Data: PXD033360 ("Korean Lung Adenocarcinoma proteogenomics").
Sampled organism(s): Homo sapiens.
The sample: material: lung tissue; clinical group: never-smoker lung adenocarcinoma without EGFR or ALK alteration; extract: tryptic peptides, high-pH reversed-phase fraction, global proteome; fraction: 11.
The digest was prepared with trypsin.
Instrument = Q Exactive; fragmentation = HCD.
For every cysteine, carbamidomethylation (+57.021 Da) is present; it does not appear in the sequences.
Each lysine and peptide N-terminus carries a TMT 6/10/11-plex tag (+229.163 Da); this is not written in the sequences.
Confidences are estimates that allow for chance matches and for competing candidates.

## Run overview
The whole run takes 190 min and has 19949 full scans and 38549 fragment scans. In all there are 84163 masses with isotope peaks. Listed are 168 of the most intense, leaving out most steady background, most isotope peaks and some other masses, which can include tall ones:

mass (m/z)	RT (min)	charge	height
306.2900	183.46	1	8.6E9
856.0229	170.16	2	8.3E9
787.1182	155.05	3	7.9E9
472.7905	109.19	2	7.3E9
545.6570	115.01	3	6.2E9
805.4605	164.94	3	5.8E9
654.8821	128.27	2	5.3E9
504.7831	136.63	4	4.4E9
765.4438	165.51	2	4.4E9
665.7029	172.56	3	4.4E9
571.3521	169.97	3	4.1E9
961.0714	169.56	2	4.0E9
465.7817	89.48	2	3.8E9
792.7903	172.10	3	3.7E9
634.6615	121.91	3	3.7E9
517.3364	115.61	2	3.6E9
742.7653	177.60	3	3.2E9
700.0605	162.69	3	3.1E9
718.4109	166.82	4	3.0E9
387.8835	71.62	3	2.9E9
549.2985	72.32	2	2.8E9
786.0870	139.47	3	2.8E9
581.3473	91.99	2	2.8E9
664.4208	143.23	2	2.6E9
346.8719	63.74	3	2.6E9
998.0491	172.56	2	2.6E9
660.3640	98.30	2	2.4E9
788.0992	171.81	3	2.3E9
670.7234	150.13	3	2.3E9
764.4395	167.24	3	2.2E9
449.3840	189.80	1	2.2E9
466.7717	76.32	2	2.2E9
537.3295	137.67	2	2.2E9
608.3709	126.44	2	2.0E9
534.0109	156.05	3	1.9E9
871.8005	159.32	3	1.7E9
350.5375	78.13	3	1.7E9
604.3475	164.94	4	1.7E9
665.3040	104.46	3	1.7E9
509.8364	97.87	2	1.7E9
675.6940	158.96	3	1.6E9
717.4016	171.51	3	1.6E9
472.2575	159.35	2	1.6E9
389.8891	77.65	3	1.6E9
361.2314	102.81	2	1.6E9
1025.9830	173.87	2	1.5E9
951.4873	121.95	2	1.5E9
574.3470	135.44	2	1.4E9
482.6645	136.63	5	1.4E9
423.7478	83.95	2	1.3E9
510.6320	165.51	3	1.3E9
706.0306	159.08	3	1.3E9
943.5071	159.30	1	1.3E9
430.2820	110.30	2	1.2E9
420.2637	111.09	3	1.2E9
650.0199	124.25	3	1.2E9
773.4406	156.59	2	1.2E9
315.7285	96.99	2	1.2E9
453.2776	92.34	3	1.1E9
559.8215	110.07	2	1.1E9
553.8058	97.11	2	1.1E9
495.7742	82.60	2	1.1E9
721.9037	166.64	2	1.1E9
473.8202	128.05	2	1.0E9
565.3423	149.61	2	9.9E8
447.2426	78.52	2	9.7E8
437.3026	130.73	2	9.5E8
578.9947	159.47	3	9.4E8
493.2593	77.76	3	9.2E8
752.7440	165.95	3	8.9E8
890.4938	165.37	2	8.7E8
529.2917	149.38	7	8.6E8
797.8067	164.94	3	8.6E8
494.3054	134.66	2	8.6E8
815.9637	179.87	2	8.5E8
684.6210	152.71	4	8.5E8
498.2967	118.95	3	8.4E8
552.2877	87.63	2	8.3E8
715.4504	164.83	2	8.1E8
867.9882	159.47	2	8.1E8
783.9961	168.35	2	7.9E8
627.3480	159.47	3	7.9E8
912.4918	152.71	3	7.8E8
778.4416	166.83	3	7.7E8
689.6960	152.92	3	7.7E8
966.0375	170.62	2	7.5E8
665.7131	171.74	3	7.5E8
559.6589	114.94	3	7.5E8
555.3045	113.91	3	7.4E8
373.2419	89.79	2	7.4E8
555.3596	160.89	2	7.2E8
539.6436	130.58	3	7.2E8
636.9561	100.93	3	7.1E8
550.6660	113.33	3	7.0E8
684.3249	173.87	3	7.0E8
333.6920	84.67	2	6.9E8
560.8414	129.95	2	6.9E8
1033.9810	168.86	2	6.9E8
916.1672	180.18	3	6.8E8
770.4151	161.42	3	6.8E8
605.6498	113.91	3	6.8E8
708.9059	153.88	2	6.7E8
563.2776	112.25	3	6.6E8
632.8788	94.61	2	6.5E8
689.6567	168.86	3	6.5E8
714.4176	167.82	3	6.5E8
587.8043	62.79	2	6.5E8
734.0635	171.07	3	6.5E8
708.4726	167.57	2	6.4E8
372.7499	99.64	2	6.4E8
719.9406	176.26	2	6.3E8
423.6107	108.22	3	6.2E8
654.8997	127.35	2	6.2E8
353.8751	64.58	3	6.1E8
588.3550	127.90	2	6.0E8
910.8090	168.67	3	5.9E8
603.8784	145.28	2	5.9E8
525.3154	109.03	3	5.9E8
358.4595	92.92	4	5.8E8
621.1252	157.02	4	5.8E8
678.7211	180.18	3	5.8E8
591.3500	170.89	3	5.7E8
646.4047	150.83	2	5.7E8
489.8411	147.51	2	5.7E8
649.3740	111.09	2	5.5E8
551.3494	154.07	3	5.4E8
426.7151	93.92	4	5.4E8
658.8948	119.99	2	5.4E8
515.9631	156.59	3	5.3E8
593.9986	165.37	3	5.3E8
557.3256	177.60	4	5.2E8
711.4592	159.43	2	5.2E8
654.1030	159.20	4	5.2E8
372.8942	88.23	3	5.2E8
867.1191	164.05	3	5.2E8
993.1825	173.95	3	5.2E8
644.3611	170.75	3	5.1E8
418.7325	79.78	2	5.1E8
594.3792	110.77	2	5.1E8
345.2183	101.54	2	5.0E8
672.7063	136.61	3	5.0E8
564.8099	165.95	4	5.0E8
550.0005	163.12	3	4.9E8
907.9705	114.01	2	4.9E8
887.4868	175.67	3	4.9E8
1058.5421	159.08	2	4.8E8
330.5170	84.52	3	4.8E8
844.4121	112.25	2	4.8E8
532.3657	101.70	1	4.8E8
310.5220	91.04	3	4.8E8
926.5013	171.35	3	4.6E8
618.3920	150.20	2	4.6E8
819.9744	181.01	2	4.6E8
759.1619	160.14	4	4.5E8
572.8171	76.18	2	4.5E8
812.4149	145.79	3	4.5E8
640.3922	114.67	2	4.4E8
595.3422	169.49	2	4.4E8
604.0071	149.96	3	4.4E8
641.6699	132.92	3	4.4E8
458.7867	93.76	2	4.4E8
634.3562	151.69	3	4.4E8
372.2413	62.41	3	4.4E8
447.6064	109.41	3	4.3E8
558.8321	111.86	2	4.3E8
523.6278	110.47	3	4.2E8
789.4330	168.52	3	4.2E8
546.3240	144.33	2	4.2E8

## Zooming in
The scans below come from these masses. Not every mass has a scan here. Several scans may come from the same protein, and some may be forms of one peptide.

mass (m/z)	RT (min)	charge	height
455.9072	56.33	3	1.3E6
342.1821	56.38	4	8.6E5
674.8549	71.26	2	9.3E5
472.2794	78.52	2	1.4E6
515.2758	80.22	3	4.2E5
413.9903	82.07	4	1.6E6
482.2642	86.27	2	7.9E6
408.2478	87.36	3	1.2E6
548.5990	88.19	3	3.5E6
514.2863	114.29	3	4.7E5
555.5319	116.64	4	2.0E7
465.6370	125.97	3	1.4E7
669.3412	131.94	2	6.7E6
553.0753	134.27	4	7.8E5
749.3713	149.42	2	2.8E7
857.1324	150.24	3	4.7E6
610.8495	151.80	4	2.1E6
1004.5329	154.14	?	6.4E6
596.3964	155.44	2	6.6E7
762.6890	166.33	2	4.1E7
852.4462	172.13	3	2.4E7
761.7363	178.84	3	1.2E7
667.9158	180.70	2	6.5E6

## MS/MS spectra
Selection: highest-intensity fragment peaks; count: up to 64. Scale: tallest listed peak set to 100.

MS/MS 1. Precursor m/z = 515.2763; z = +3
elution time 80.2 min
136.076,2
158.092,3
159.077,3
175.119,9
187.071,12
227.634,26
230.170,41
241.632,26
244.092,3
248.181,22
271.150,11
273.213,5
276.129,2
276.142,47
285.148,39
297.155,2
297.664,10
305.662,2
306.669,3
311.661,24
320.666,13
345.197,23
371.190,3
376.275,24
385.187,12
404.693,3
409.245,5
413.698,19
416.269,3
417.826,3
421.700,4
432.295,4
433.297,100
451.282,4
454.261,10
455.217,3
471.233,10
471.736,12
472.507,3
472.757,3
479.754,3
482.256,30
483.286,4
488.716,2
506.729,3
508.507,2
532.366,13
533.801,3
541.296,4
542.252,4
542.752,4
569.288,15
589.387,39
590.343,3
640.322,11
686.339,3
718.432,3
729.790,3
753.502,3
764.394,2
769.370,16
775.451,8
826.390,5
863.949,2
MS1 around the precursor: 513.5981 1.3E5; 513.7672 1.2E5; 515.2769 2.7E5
Peak assignments:
433.297	y2+
276.142	b3-H2O++
230.170	whole tag
589.387	y4+
285.148	b3++
482.256	b2+
241.632	b2++
311.661	b4-H2O++
376.275	y1+
345.197	b1+
413.698	b6++
769.370	b5+
569.288	b3+
532.366	y3+
320.666	b4++
187.071	internal EG
385.187	b5++
640.322	b4+
454.261	a2+
775.451	y6+
826.390	b6+
541.296	a3+
244.092	internal GEG
404.693	b6-H2O++
718.432	y5+
416.269	y2-NH3+
506.729	b8++
479.754	y8-NH3++
159.077	internal SA
Top candidate: DHSAEGEGVGK, probability 99%

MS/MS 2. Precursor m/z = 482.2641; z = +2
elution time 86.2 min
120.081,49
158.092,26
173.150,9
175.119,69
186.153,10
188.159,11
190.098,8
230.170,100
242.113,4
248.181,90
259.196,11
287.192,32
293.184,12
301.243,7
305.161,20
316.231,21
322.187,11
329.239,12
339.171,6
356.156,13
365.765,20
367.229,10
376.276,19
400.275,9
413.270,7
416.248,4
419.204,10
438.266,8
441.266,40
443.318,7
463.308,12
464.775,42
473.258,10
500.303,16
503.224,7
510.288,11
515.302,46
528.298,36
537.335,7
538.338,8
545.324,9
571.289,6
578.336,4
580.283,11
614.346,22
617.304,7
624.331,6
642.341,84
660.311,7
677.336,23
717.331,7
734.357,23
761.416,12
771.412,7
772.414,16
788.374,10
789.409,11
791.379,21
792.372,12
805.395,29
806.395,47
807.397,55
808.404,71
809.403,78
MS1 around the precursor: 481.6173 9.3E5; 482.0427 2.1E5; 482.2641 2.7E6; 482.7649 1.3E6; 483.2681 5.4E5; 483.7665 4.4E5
Peak assignments:
230.170	whole tag
642.341	b5+
175.119	y1+
120.081	imm F
441.266	b3+
528.298	b4+
287.192	b1+
158.092	y1-NH3+
677.336	y6+
614.346	a5+
305.161	y2-NH3+
500.303	a4+
356.156	internal PGSN
761.416	a6+
510.288	b4-H2O+
580.283	y5+
789.409	b6+
259.196	a1+
322.187	y2+
419.204	y3-NH3+
473.258	p-H2O++
413.270	a3+
660.311	y6-NH3+
503.224	internal PGSNF
624.331	b5-H2O+
339.171	y6++
242.113	internal PGS
Top candidate: GPGSNFR, probability 99%

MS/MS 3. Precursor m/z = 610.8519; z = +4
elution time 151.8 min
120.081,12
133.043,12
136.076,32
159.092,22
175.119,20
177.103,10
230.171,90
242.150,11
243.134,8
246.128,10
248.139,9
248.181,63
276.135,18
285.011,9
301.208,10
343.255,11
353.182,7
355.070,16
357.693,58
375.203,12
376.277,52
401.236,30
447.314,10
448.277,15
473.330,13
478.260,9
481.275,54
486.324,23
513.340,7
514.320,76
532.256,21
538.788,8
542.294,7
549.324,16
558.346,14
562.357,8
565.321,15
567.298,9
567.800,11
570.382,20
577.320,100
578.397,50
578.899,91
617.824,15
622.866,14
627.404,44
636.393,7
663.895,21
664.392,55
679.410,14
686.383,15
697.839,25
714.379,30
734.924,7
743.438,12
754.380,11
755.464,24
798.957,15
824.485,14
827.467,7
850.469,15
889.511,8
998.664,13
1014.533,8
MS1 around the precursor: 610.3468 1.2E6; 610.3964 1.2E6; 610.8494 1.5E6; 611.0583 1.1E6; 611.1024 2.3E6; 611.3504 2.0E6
Peak assignments:
577.320	b3+
230.171	whole tag
357.693	b4++
714.379	b4+
532.256	y4+
175.119	y1+
549.324	a3+
686.383	a4+
798.957	y11-NH3++
448.277	b2+
679.410	y9++
622.866	y8++
558.346	y7++
743.438	y10++
120.081	imm F
301.208	b1+
478.260	b6++
889.511	y5+
542.294	b7++
734.924	y10-NH3++
827.467	b5+
Top candidate: AFEHLQQLELIKPMER, probability 99%

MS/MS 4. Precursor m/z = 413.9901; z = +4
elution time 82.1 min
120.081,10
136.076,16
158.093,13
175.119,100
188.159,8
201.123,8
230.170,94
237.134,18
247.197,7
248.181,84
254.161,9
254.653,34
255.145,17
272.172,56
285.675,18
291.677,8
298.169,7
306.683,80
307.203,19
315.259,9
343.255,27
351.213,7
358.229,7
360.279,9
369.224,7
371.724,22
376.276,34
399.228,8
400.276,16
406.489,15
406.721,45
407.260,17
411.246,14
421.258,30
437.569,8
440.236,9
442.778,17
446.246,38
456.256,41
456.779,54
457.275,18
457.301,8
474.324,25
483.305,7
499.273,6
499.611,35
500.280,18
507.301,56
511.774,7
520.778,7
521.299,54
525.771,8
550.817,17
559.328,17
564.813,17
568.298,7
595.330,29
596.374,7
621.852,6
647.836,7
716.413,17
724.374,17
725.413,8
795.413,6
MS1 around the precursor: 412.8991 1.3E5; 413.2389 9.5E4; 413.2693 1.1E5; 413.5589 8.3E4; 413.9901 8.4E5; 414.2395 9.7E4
Peak assignments:
175.119	y1+
230.170	whole tag
306.683	y5++
272.172	y2+
456.779	b6++
521.299	b7++
406.721	y7++
456.256	y8++
254.653	y4-NH3++
421.258	b5++
595.330	y5-NH3+
343.255	b1+
371.724	b4++
307.203	b3++
564.813	b8++
255.145	y2-NH3+
724.374	y6-NH3+
411.246	y3-NH3+
158.093	y1-NH3+
254.161	y2-H2O+
315.259	a1+
437.569	y11+++
725.413	b4-NH3+
457.301	b2+
298.169	y5-NH3++
351.213	internal PRP
520.778	y9++
511.774	y9-H2O++
596.374	b3-NH3+
795.413	y7-NH3+
Top candidate: LNREVAESPRPR, probability 99%

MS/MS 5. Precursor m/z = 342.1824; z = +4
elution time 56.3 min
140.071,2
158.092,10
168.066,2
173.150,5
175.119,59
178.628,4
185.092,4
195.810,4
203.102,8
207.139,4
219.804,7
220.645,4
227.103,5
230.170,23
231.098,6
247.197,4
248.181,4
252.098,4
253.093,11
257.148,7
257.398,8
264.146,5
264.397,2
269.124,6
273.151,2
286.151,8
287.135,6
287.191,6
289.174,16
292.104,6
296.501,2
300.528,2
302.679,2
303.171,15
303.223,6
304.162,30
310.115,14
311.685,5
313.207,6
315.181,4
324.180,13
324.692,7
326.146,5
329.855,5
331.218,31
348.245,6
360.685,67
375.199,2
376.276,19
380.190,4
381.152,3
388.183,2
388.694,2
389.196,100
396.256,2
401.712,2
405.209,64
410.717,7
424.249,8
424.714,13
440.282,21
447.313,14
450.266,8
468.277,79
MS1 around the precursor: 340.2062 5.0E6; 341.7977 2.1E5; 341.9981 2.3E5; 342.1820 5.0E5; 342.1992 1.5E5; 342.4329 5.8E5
Peak assignments:
389.196	b5++
468.277	b2+
360.685	b4++
405.209	y3+
175.119	y1+
331.218	b1+
304.162	y2+
230.170	whole tag
440.282	a2+
303.171	b3++
310.115	internal HDG
424.714	b6++
253.093	internal HD
158.092	y1-NH3+
450.266	b2-H2O+
286.151	y2-H2O+
203.102	internal TE-CO
231.098	internal TE
287.135	y2-NH3+
303.223	a1+
380.190	b5-H2O++
381.152	internal HDGA
388.183	y3-NH3+
Top candidate: THHDGAITER, probability 99%

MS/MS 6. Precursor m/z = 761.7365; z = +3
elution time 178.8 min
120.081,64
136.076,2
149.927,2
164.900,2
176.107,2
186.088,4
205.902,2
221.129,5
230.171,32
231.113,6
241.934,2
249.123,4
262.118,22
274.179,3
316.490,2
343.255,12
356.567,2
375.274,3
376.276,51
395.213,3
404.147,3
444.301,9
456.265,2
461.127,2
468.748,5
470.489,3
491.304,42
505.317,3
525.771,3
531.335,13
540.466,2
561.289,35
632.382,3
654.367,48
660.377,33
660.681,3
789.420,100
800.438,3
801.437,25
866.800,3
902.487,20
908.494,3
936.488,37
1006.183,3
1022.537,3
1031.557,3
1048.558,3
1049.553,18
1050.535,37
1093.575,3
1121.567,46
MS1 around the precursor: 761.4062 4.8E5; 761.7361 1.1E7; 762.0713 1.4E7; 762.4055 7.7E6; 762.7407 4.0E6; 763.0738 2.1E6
Peak assignments:
789.420	b5+
120.081	imm F
376.276	y1+
654.367	y3+
1121.567	b8+
491.304	y2+
936.488	b6+
1050.535	b7+
660.377	b4+
230.171	whole tag
801.437	y4+
262.118	internal FN
902.487	y5+
1049.553	y6+
531.335	b3+
343.255	b1+
444.301	b2+
231.113	internal FT-H2O
221.129	internal FT-CO
249.123	internal FT
186.088	internal NA
908.494	a6+
1022.537	a7+
632.382	a4+
1093.575	a8+
136.076	imm Y
Top candidate: LTSEEFNAIFTFYDK, probability 99%

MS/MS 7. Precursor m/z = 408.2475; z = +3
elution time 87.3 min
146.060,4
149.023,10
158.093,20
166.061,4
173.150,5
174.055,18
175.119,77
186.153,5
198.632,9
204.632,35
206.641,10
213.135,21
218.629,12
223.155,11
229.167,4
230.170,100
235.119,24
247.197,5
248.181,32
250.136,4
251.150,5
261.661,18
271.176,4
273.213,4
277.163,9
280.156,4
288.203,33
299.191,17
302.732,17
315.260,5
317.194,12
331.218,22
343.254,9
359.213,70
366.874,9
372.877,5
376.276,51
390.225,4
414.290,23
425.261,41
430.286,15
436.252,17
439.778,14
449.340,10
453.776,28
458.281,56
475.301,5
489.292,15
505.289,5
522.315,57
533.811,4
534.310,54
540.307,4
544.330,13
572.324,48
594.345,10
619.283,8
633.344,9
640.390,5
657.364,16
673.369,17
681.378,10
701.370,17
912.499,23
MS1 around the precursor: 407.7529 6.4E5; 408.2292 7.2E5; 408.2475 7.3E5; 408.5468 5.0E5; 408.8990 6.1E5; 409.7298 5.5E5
Peak assignments: none made
Top candidate: unknown

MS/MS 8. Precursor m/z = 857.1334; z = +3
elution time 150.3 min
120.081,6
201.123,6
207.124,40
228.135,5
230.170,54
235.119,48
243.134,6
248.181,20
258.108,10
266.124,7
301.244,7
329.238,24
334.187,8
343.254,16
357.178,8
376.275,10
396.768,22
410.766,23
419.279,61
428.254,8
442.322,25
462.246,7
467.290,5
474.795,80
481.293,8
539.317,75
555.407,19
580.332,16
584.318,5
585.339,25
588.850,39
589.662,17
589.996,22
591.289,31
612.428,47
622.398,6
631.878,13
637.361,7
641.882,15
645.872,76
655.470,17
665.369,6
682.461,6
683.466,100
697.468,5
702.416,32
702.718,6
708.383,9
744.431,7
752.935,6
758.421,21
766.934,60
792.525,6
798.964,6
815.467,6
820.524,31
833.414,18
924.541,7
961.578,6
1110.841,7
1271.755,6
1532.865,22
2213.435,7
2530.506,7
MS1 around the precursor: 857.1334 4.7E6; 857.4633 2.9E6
Peak assignments:
683.466	b5+
474.795	b7++
645.872	b10++
539.317	b8++
766.934	b12++
230.170	whole tag
235.119	internal PH
612.428	b4+
207.124	internal PH-CO
588.850	b9++
702.416	b11++
591.289	internal PHVQE
820.524	b6+
442.322	b2+
329.238	b1+
410.766	b6++
1532.865	b12+
758.421	b12-NH3++
555.407	b3+
655.470	a5+
580.332	b9-NH3++
258.108	internal QE
334.187	internal PHV
357.178	internal QEV
301.244	a1+
637.361	b10-NH3++
462.246	internal PHVQ
266.124	internal HQ
792.525	a6+
243.134	internal LE
815.467	b13++
228.135	internal NL
Top candidate: VILGAHQEVNLEPHVQEIEVS, probability 99%

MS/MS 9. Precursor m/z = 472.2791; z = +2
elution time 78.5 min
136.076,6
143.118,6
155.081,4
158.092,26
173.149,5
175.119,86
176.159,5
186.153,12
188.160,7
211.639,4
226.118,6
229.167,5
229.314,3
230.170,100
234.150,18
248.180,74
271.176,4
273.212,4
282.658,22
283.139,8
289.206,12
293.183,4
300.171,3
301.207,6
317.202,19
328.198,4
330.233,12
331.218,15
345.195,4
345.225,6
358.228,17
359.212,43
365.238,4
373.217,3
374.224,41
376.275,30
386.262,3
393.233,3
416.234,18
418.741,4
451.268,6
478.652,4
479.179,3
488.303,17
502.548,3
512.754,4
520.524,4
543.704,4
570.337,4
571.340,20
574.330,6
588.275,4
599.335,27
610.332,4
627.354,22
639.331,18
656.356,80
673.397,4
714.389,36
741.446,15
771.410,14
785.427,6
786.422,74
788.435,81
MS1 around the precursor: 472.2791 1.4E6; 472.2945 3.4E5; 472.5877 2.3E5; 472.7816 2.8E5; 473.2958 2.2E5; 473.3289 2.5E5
Peak assignments: none made
Top candidate: unassigned

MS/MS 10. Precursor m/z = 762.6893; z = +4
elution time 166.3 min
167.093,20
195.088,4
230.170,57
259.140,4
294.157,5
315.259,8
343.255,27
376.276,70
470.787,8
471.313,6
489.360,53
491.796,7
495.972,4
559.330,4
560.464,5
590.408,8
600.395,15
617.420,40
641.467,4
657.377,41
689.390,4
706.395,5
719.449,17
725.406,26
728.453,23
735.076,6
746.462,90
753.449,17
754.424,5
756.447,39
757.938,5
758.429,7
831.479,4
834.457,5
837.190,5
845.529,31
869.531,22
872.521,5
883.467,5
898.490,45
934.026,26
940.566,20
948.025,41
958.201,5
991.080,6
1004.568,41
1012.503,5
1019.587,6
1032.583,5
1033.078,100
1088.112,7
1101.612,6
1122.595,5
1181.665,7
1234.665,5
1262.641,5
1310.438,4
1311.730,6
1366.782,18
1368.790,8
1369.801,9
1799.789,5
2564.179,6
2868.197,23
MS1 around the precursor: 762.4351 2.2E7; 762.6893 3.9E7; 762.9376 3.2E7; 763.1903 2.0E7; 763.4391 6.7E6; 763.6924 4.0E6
Peak assignments:
1033.078	b17++
746.462	y4+
376.276	y1+
230.170	whole tag
489.360	y2+
898.490	b14++
657.377	b4+
948.025	b15++
1004.568	b16++
617.420	y3+
756.447	b5+
845.529	y5+
343.255	b1+
728.453	y4-H2O+
869.531	b6+
940.566	b7+
167.093	internal GH-CO
600.395	y3-NH3+
315.259	a1+
491.796	y6++
471.313	b2+
1311.730	b10+
1101.612	b18++
294.157	internal GHV
757.938	p-H2O++++
834.457	b13++
195.088	internal GH
Top candidate: LQGEVLALEEERAQVLGHVEQLK isolated at M+1, probability 99%

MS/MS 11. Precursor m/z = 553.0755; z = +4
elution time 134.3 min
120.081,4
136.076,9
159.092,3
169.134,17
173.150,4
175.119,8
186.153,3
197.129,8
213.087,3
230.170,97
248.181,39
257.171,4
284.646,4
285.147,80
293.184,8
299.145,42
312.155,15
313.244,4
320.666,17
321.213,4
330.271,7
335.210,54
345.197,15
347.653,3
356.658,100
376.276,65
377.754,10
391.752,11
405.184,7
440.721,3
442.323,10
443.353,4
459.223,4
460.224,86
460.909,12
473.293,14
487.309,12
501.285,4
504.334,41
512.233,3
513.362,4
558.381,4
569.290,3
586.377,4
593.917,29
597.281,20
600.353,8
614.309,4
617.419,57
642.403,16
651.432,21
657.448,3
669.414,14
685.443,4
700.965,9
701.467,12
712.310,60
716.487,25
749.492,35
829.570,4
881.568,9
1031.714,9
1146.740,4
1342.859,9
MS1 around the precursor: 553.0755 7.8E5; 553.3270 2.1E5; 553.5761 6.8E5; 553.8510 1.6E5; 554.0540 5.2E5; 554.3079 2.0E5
Peak assignments:
356.658	b4++
230.170	whole tag
460.224	b2+
376.276	y1+
712.310	b4+
617.419	y3+
299.145	b3++
504.334	y2+
749.492	y9++
593.917	y6++
716.487	y4+
651.432	y7++
597.281	b3+
169.134	internal PV-CO
312.155	internal DPV
345.197	b1+
473.293	internal DK
669.414	internal PVDK
460.909	b8+++
701.467	y8++ iso1
487.309	y2-NH3+
700.965	y8++
881.568	internal PVDKIV
197.129	internal PV
405.184	b5++
829.570	y5+
685.443	internal VDKI
586.377	internal DKI
512.233	b7++
569.290	a3+
347.653	b4-H2O++
213.087	internal DP
Top candidate: DDHDPVDKIVLQK, probability 99%

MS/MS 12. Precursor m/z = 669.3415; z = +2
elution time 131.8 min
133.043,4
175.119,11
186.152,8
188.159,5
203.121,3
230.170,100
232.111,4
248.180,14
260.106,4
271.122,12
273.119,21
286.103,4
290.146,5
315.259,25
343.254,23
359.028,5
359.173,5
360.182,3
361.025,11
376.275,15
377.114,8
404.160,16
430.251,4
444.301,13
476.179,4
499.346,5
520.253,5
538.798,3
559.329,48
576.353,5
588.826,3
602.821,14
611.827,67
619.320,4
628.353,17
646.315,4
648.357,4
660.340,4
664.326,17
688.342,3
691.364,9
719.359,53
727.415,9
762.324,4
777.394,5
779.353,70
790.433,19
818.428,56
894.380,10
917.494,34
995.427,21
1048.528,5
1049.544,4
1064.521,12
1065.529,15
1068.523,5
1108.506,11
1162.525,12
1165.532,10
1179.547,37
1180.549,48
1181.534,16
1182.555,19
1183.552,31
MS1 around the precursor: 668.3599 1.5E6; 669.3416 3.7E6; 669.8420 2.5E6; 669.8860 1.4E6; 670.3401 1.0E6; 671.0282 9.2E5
Peak assignments:
230.170	whole tag
779.353	y6+
818.428	b5+
719.359	b4+
559.329	b3+
917.494	b6+
315.259	a1+
343.254	b1+
995.427	y8+
273.119	y2-NH3+
790.433	a5+
404.160	y3-NH3+
602.821	b8++
444.301	b2+
894.380	y7+
691.364	a4+
377.114	internal TDC
290.146	y2+
520.253	y4+
359.173	internal CVV
1048.528	b7+
476.179	internal TDCV
260.106	internal CV
133.043	imm C(cam)
660.340	p-H2O++
232.111	internal CV-CO
762.324	y6-NH3+
619.320	y5+
Top candidate: LTDCVVMRD, probability 99%

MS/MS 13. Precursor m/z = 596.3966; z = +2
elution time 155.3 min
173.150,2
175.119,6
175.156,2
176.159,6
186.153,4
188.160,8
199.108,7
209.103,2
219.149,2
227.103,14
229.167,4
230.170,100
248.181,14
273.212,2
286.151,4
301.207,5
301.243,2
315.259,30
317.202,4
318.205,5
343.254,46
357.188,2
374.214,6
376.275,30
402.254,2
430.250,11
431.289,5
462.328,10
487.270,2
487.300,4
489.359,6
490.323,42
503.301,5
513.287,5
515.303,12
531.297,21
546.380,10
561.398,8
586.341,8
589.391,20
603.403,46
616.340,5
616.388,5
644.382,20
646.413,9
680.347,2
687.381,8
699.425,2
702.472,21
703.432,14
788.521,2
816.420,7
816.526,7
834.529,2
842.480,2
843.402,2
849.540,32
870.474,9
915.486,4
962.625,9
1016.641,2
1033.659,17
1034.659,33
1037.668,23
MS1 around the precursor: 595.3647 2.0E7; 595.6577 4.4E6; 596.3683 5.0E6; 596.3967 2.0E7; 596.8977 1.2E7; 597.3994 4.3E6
Peak assignments:
230.170	whole tag
343.254	b1+
603.403	y4+
490.323	b2+
849.540	y6+
315.259	a1+
376.275	y1+
702.472	y5+
589.391	b3+
703.432	b5+
546.380	y3+
462.328	a2+
646.413	b4+
561.398	a3+
816.526	b6+
489.359	y2+
788.521	a6+
Top candidate: IFVGGIK, probability 40%; alternatively LFVGGIK, probability 40%; alternatively LFVGGLK, probability 15%

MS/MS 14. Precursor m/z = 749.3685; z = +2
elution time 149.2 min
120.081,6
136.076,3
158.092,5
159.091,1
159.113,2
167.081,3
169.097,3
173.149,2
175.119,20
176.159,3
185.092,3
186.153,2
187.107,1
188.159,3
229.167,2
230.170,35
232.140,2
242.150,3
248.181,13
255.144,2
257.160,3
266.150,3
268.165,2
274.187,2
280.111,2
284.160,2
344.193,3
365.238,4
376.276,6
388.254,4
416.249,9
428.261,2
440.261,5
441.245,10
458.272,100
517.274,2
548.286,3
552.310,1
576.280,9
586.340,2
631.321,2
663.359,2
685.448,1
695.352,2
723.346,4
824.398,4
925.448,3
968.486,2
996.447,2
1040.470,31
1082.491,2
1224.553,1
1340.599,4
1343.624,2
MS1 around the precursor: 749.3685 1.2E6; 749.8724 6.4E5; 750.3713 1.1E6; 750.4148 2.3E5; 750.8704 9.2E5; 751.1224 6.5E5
Peak assignments:
458.272	y4+
230.170	whole tag
1040.470	b6+
175.119	y1+
441.245	y4-NH3+
416.249	b1+
576.280	b2+
120.081	imm F
440.261	y4-H2O+
158.092	y1-NH3+
824.398	b4+
723.346	b3+
388.254	a1+
185.092	internal PS
257.160	y2-NH3+
548.286	a2+
167.081	internal PS-H2O
344.193	y3-NH3+
169.097	internal SV-H2O
266.150	internal PSV-H2O
925.448	b5+
284.160	internal PSV
695.352	a3+
1082.491	y9+
274.187	y2+
159.113	internal SV-CO
1224.553	b8+
187.107	internal SV
159.091	imm W
Top candidate: WCFTTDPSVR, probability 99%

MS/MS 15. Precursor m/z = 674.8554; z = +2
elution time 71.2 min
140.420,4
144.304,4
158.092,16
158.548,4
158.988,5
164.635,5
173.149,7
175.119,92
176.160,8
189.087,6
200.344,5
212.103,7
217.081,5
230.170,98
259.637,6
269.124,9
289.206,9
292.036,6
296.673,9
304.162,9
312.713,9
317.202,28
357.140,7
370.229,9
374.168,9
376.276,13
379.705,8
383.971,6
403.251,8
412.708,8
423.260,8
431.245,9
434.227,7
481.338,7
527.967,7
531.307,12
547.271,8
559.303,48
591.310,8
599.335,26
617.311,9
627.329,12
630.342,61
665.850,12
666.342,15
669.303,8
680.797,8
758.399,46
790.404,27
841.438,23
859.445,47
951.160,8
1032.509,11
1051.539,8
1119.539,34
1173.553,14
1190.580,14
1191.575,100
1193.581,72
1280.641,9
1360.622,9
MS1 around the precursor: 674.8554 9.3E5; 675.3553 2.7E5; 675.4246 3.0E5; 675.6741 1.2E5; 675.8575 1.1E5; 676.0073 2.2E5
Peak assignments:
230.170	whole tag
175.119	y1+
630.342	b4+
559.303	b3+
859.445	b6+
758.399	b5+
317.202	b1+
790.404	y7+
841.438	b6-H2O+
158.092	y1-NH3+
666.342	p-NH3++
531.307	a3+
665.850	p-H2O++
1032.509	y9+
289.206	a1+
431.245	b2+
374.168	y3-NH3+
304.162	y2+
403.251	a2+
591.310	y5+
189.087	internal SE-CO
217.081	internal SE
Top candidate: SNQAQTVSER, probability 99%

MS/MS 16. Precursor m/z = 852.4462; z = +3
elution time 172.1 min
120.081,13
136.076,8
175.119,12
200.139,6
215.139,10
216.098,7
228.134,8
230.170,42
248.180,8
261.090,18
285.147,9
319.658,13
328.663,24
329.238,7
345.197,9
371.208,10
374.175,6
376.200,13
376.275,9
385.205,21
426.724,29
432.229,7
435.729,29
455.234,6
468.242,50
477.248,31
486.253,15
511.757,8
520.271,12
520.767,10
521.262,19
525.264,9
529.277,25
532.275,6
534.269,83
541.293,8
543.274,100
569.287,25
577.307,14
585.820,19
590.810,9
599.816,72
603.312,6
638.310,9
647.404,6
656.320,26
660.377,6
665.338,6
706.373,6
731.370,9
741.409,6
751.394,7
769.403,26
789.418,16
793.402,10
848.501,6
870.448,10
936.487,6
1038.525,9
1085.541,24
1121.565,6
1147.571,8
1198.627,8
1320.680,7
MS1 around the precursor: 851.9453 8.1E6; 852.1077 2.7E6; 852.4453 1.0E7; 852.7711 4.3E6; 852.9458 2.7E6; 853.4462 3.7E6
Peak assignments:
230.170	whole tag
789.418	b5+
120.081	imm F
175.119	y1+
136.076	imm Y
1320.680	y8+
936.487	b6+
1121.565	b8+
647.404	y3+
660.377	b4+
Top candidate: LTSEEFNAIFTFYDKDR isolated at M+1, probability 80%

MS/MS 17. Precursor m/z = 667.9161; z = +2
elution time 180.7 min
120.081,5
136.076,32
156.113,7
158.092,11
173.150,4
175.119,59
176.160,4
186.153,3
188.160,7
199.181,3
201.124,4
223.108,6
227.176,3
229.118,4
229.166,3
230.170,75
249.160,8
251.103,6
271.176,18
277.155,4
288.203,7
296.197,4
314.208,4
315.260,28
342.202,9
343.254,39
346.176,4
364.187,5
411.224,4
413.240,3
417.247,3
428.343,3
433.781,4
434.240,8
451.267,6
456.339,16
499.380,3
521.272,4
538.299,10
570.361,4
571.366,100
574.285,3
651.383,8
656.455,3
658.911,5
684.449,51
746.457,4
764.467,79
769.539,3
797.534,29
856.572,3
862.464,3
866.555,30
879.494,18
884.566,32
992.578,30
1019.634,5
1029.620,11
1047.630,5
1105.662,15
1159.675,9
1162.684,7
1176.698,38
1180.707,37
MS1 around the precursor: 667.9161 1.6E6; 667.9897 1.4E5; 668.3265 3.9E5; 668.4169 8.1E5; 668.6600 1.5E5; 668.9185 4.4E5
Peak assignments:
571.366	b3+
764.467	y6+
230.170	whole tag
175.119	y1+
684.449	b4+
343.254	b1+
136.076	imm Y
884.566	b6+
866.555	b6-H2O+
992.578	y8+
797.534	b5+
315.260	a1+
271.176	y2-NH3+
879.494	y7+
456.339	b2+
158.092	y1-NH3+
1029.620	b7-H2O+
538.299	y4+
342.202	internal LDI
434.240	y3-NH3+
651.383	y5+
249.160	internal YL-CO
288.203	y2+
451.267	y3+
251.103	internal SY
223.108	internal SY-CO
658.911	p-H2O++
1019.634	a7+
1047.630	b7+
364.187	internal LSY
229.118	internal LD
201.124	internal LS
521.272	y4-NH3+
746.457	y6-H2O+
346.176	internal LSY-H2O
314.208	internal ILS
296.197	internal ILS-H2O
277.155	internal YL
856.572	a6+
656.455	a4+
227.176	internal IL
862.464	y7-NH3+
428.343	a2+
199.181	internal IL-CO
769.539	a5+
Top candidate: LLDILSYLR, probability 99%

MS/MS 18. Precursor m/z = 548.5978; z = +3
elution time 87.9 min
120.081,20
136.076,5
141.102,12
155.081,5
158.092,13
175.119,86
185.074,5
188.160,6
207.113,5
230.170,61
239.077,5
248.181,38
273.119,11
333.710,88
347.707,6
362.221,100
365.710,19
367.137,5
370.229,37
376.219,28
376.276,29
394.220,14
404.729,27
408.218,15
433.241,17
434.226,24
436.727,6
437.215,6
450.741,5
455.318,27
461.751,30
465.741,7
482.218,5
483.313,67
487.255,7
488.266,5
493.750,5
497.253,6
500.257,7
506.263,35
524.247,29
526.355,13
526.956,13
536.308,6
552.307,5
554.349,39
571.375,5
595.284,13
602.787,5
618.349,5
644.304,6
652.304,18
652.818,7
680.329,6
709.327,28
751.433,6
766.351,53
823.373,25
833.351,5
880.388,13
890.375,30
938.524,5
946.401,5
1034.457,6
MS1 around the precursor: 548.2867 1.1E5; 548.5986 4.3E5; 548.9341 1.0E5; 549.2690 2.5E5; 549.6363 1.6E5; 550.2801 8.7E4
Peak assignments: none made
Top candidate: no peptide assigned

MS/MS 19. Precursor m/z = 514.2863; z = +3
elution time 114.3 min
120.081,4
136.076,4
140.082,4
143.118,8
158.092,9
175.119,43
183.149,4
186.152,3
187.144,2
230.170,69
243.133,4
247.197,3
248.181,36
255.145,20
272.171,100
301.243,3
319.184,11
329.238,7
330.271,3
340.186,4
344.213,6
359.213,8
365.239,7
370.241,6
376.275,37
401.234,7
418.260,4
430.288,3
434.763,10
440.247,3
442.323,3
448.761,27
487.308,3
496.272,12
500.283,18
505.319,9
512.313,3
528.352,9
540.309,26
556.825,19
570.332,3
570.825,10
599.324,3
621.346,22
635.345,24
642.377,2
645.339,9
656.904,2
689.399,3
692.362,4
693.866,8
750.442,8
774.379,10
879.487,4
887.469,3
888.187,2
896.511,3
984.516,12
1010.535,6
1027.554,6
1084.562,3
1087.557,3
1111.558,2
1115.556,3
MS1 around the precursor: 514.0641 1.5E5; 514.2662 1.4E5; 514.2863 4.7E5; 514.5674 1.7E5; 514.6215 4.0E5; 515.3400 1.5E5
Peak assignments:
272.171	y2+
230.170	whole tag
175.119	y1+
448.761	b6++
540.309	b3-NH3+
635.345	b9++
255.145	y2-NH3+
984.516	y8+
319.184	b4-NH3++
570.825	b8++
774.379	y6+
158.092	y1-NH3+
645.339	y5+
750.442	b5-NH3+
401.234	b2+
344.213	b1+
1010.535	b7-NH3+
1027.554	b7+
243.133	internal LE
879.487	b6-NH3+
340.186	internal PLE
887.469	y7+
896.511	b6+
599.324	y10++
440.247	b6-NH3++
Top candidate: NGRPLEMIEPR, probability 99%

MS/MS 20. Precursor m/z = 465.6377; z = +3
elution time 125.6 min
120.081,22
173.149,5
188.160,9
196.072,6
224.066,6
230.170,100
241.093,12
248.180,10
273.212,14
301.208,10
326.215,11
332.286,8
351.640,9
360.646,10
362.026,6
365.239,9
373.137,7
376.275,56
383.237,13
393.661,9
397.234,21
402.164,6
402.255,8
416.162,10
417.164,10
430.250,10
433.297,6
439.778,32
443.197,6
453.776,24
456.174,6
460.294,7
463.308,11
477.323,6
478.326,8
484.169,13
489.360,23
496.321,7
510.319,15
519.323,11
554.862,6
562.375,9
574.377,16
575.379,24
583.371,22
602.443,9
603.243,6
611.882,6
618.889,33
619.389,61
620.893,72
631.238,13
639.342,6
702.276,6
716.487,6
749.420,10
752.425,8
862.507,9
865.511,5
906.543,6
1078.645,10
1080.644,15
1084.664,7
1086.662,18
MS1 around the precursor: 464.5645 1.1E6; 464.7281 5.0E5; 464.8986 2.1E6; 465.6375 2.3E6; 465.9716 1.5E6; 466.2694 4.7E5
Peak assignments: none made
Top candidate: none found

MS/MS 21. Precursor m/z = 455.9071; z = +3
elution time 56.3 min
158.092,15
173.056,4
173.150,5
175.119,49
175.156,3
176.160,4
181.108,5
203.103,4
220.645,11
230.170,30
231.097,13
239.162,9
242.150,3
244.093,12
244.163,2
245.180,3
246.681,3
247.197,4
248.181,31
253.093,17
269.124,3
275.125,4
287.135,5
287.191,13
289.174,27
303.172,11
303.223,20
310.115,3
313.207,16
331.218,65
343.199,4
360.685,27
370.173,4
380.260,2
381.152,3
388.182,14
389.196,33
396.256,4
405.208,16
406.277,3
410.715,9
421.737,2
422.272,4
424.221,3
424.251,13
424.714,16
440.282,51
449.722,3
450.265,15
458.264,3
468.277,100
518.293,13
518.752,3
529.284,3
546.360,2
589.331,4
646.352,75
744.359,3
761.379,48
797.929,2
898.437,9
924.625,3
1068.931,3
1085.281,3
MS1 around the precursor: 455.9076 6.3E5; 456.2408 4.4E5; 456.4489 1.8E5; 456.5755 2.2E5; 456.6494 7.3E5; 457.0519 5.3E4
Same neutral mass as scan 5, in a different charge state and at about the same time. Shared peaks include that scan's b1+, b2+, b3++, b4++, b5++, b6++, y1+ and y3+.
Peak assignments:
468.277	b2+
646.352	y6+
331.218	b1+
440.282	a2+
175.119	y1+
761.379	y7+
389.196	b5++
230.170	whole tag
360.685	b4++
303.223	a1+
253.093	internal HD
424.714	b6++
405.208	y3+
450.265	b2-H2O+
158.092	y1-NH3+
388.182	y3-NH3+
518.293	y4+
231.097	internal TE
244.093	internal DGA
303.172	b3++
898.437	y8+
287.135	y2-NH3+
173.056	internal DG
203.103	internal TE-CO
589.331	y5+
275.125	internal HH
343.199	internal GAIT
449.722	y8++
381.152	internal HDGA
310.115	internal HDG
744.359	y7-NH3+
242.150	internal GAI
Top candidate: THHDGAITER, probability 99%

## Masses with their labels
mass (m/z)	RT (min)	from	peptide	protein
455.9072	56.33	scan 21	THHDGAITER	CFD
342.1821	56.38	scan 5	THHDGAITER	CFD
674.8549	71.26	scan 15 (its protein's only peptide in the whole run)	SNQAQTVSER	IBTK (rests on one peptide)
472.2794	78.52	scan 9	unknown	-
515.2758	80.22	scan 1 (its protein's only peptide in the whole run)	DHSAEGEGVGK	BBX (rests on one peptide)
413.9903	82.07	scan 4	LNREVAESPRPR	PHLDB1
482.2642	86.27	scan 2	GPGSNFR	HNRNPA2B1
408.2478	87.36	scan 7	unknown	-
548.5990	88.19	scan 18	unknown	-
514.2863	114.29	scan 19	NGRPLEMIEPR	RPS16
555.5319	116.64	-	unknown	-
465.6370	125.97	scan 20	unknown	-
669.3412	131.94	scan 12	LTDCVVMRD	HNRNPA2B1 (or a close relative)
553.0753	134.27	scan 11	DDHDPVDKIVLQK	HNRNPA2B1
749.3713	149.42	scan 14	WCFTTDPSVR	PLG
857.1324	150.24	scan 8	VILGAHQEVNLEPHVQEIEVS	PLG
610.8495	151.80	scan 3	AFEHLQQLELIKPMER	ORC4
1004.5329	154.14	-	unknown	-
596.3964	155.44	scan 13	IFVGGIK (I or L uncertain)	HNRNPA2B1 (or a close relative)
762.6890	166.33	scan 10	LQGEVLALEEERAQVLGHVEQLK isolated at M+1	PHLDB1
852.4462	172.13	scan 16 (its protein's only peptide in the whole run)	LTSEEFNAIFTFYDKDR isolated at M+1 (uncertain)	CALB2, if the peptide is right (rests on one peptide)
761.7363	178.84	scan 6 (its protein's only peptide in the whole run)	LTSEEFNAIFTFYDK	CALB2 (rests on one peptide)
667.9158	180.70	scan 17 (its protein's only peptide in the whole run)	LLDILSYLR	PRORP (rests on one peptide)

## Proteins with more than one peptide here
- Scans 2, 11, 12 and 13: 4 peptides of Heterogeneous nuclear ribonucleoproteins A2/B1 (HNRNPA2B1, P22626). These scans cover residues 47-55, 114-120, 161-173 and 222-228 of its 353 residues. 2 of the peptides could also come from a close relative.
- Scans 4 and 10: 2 peptides of Pleckstrin homology-like domain family B member 1 (PHLDB1, Q86UU1). These scans cover residues 482-493 and 709-731 of its 1377 residues.
- Scans 8 and 14: 2 peptides of Plasminogen (PLG, P00747). These scans cover residues 436-445 and 635-655 of its 810 residues.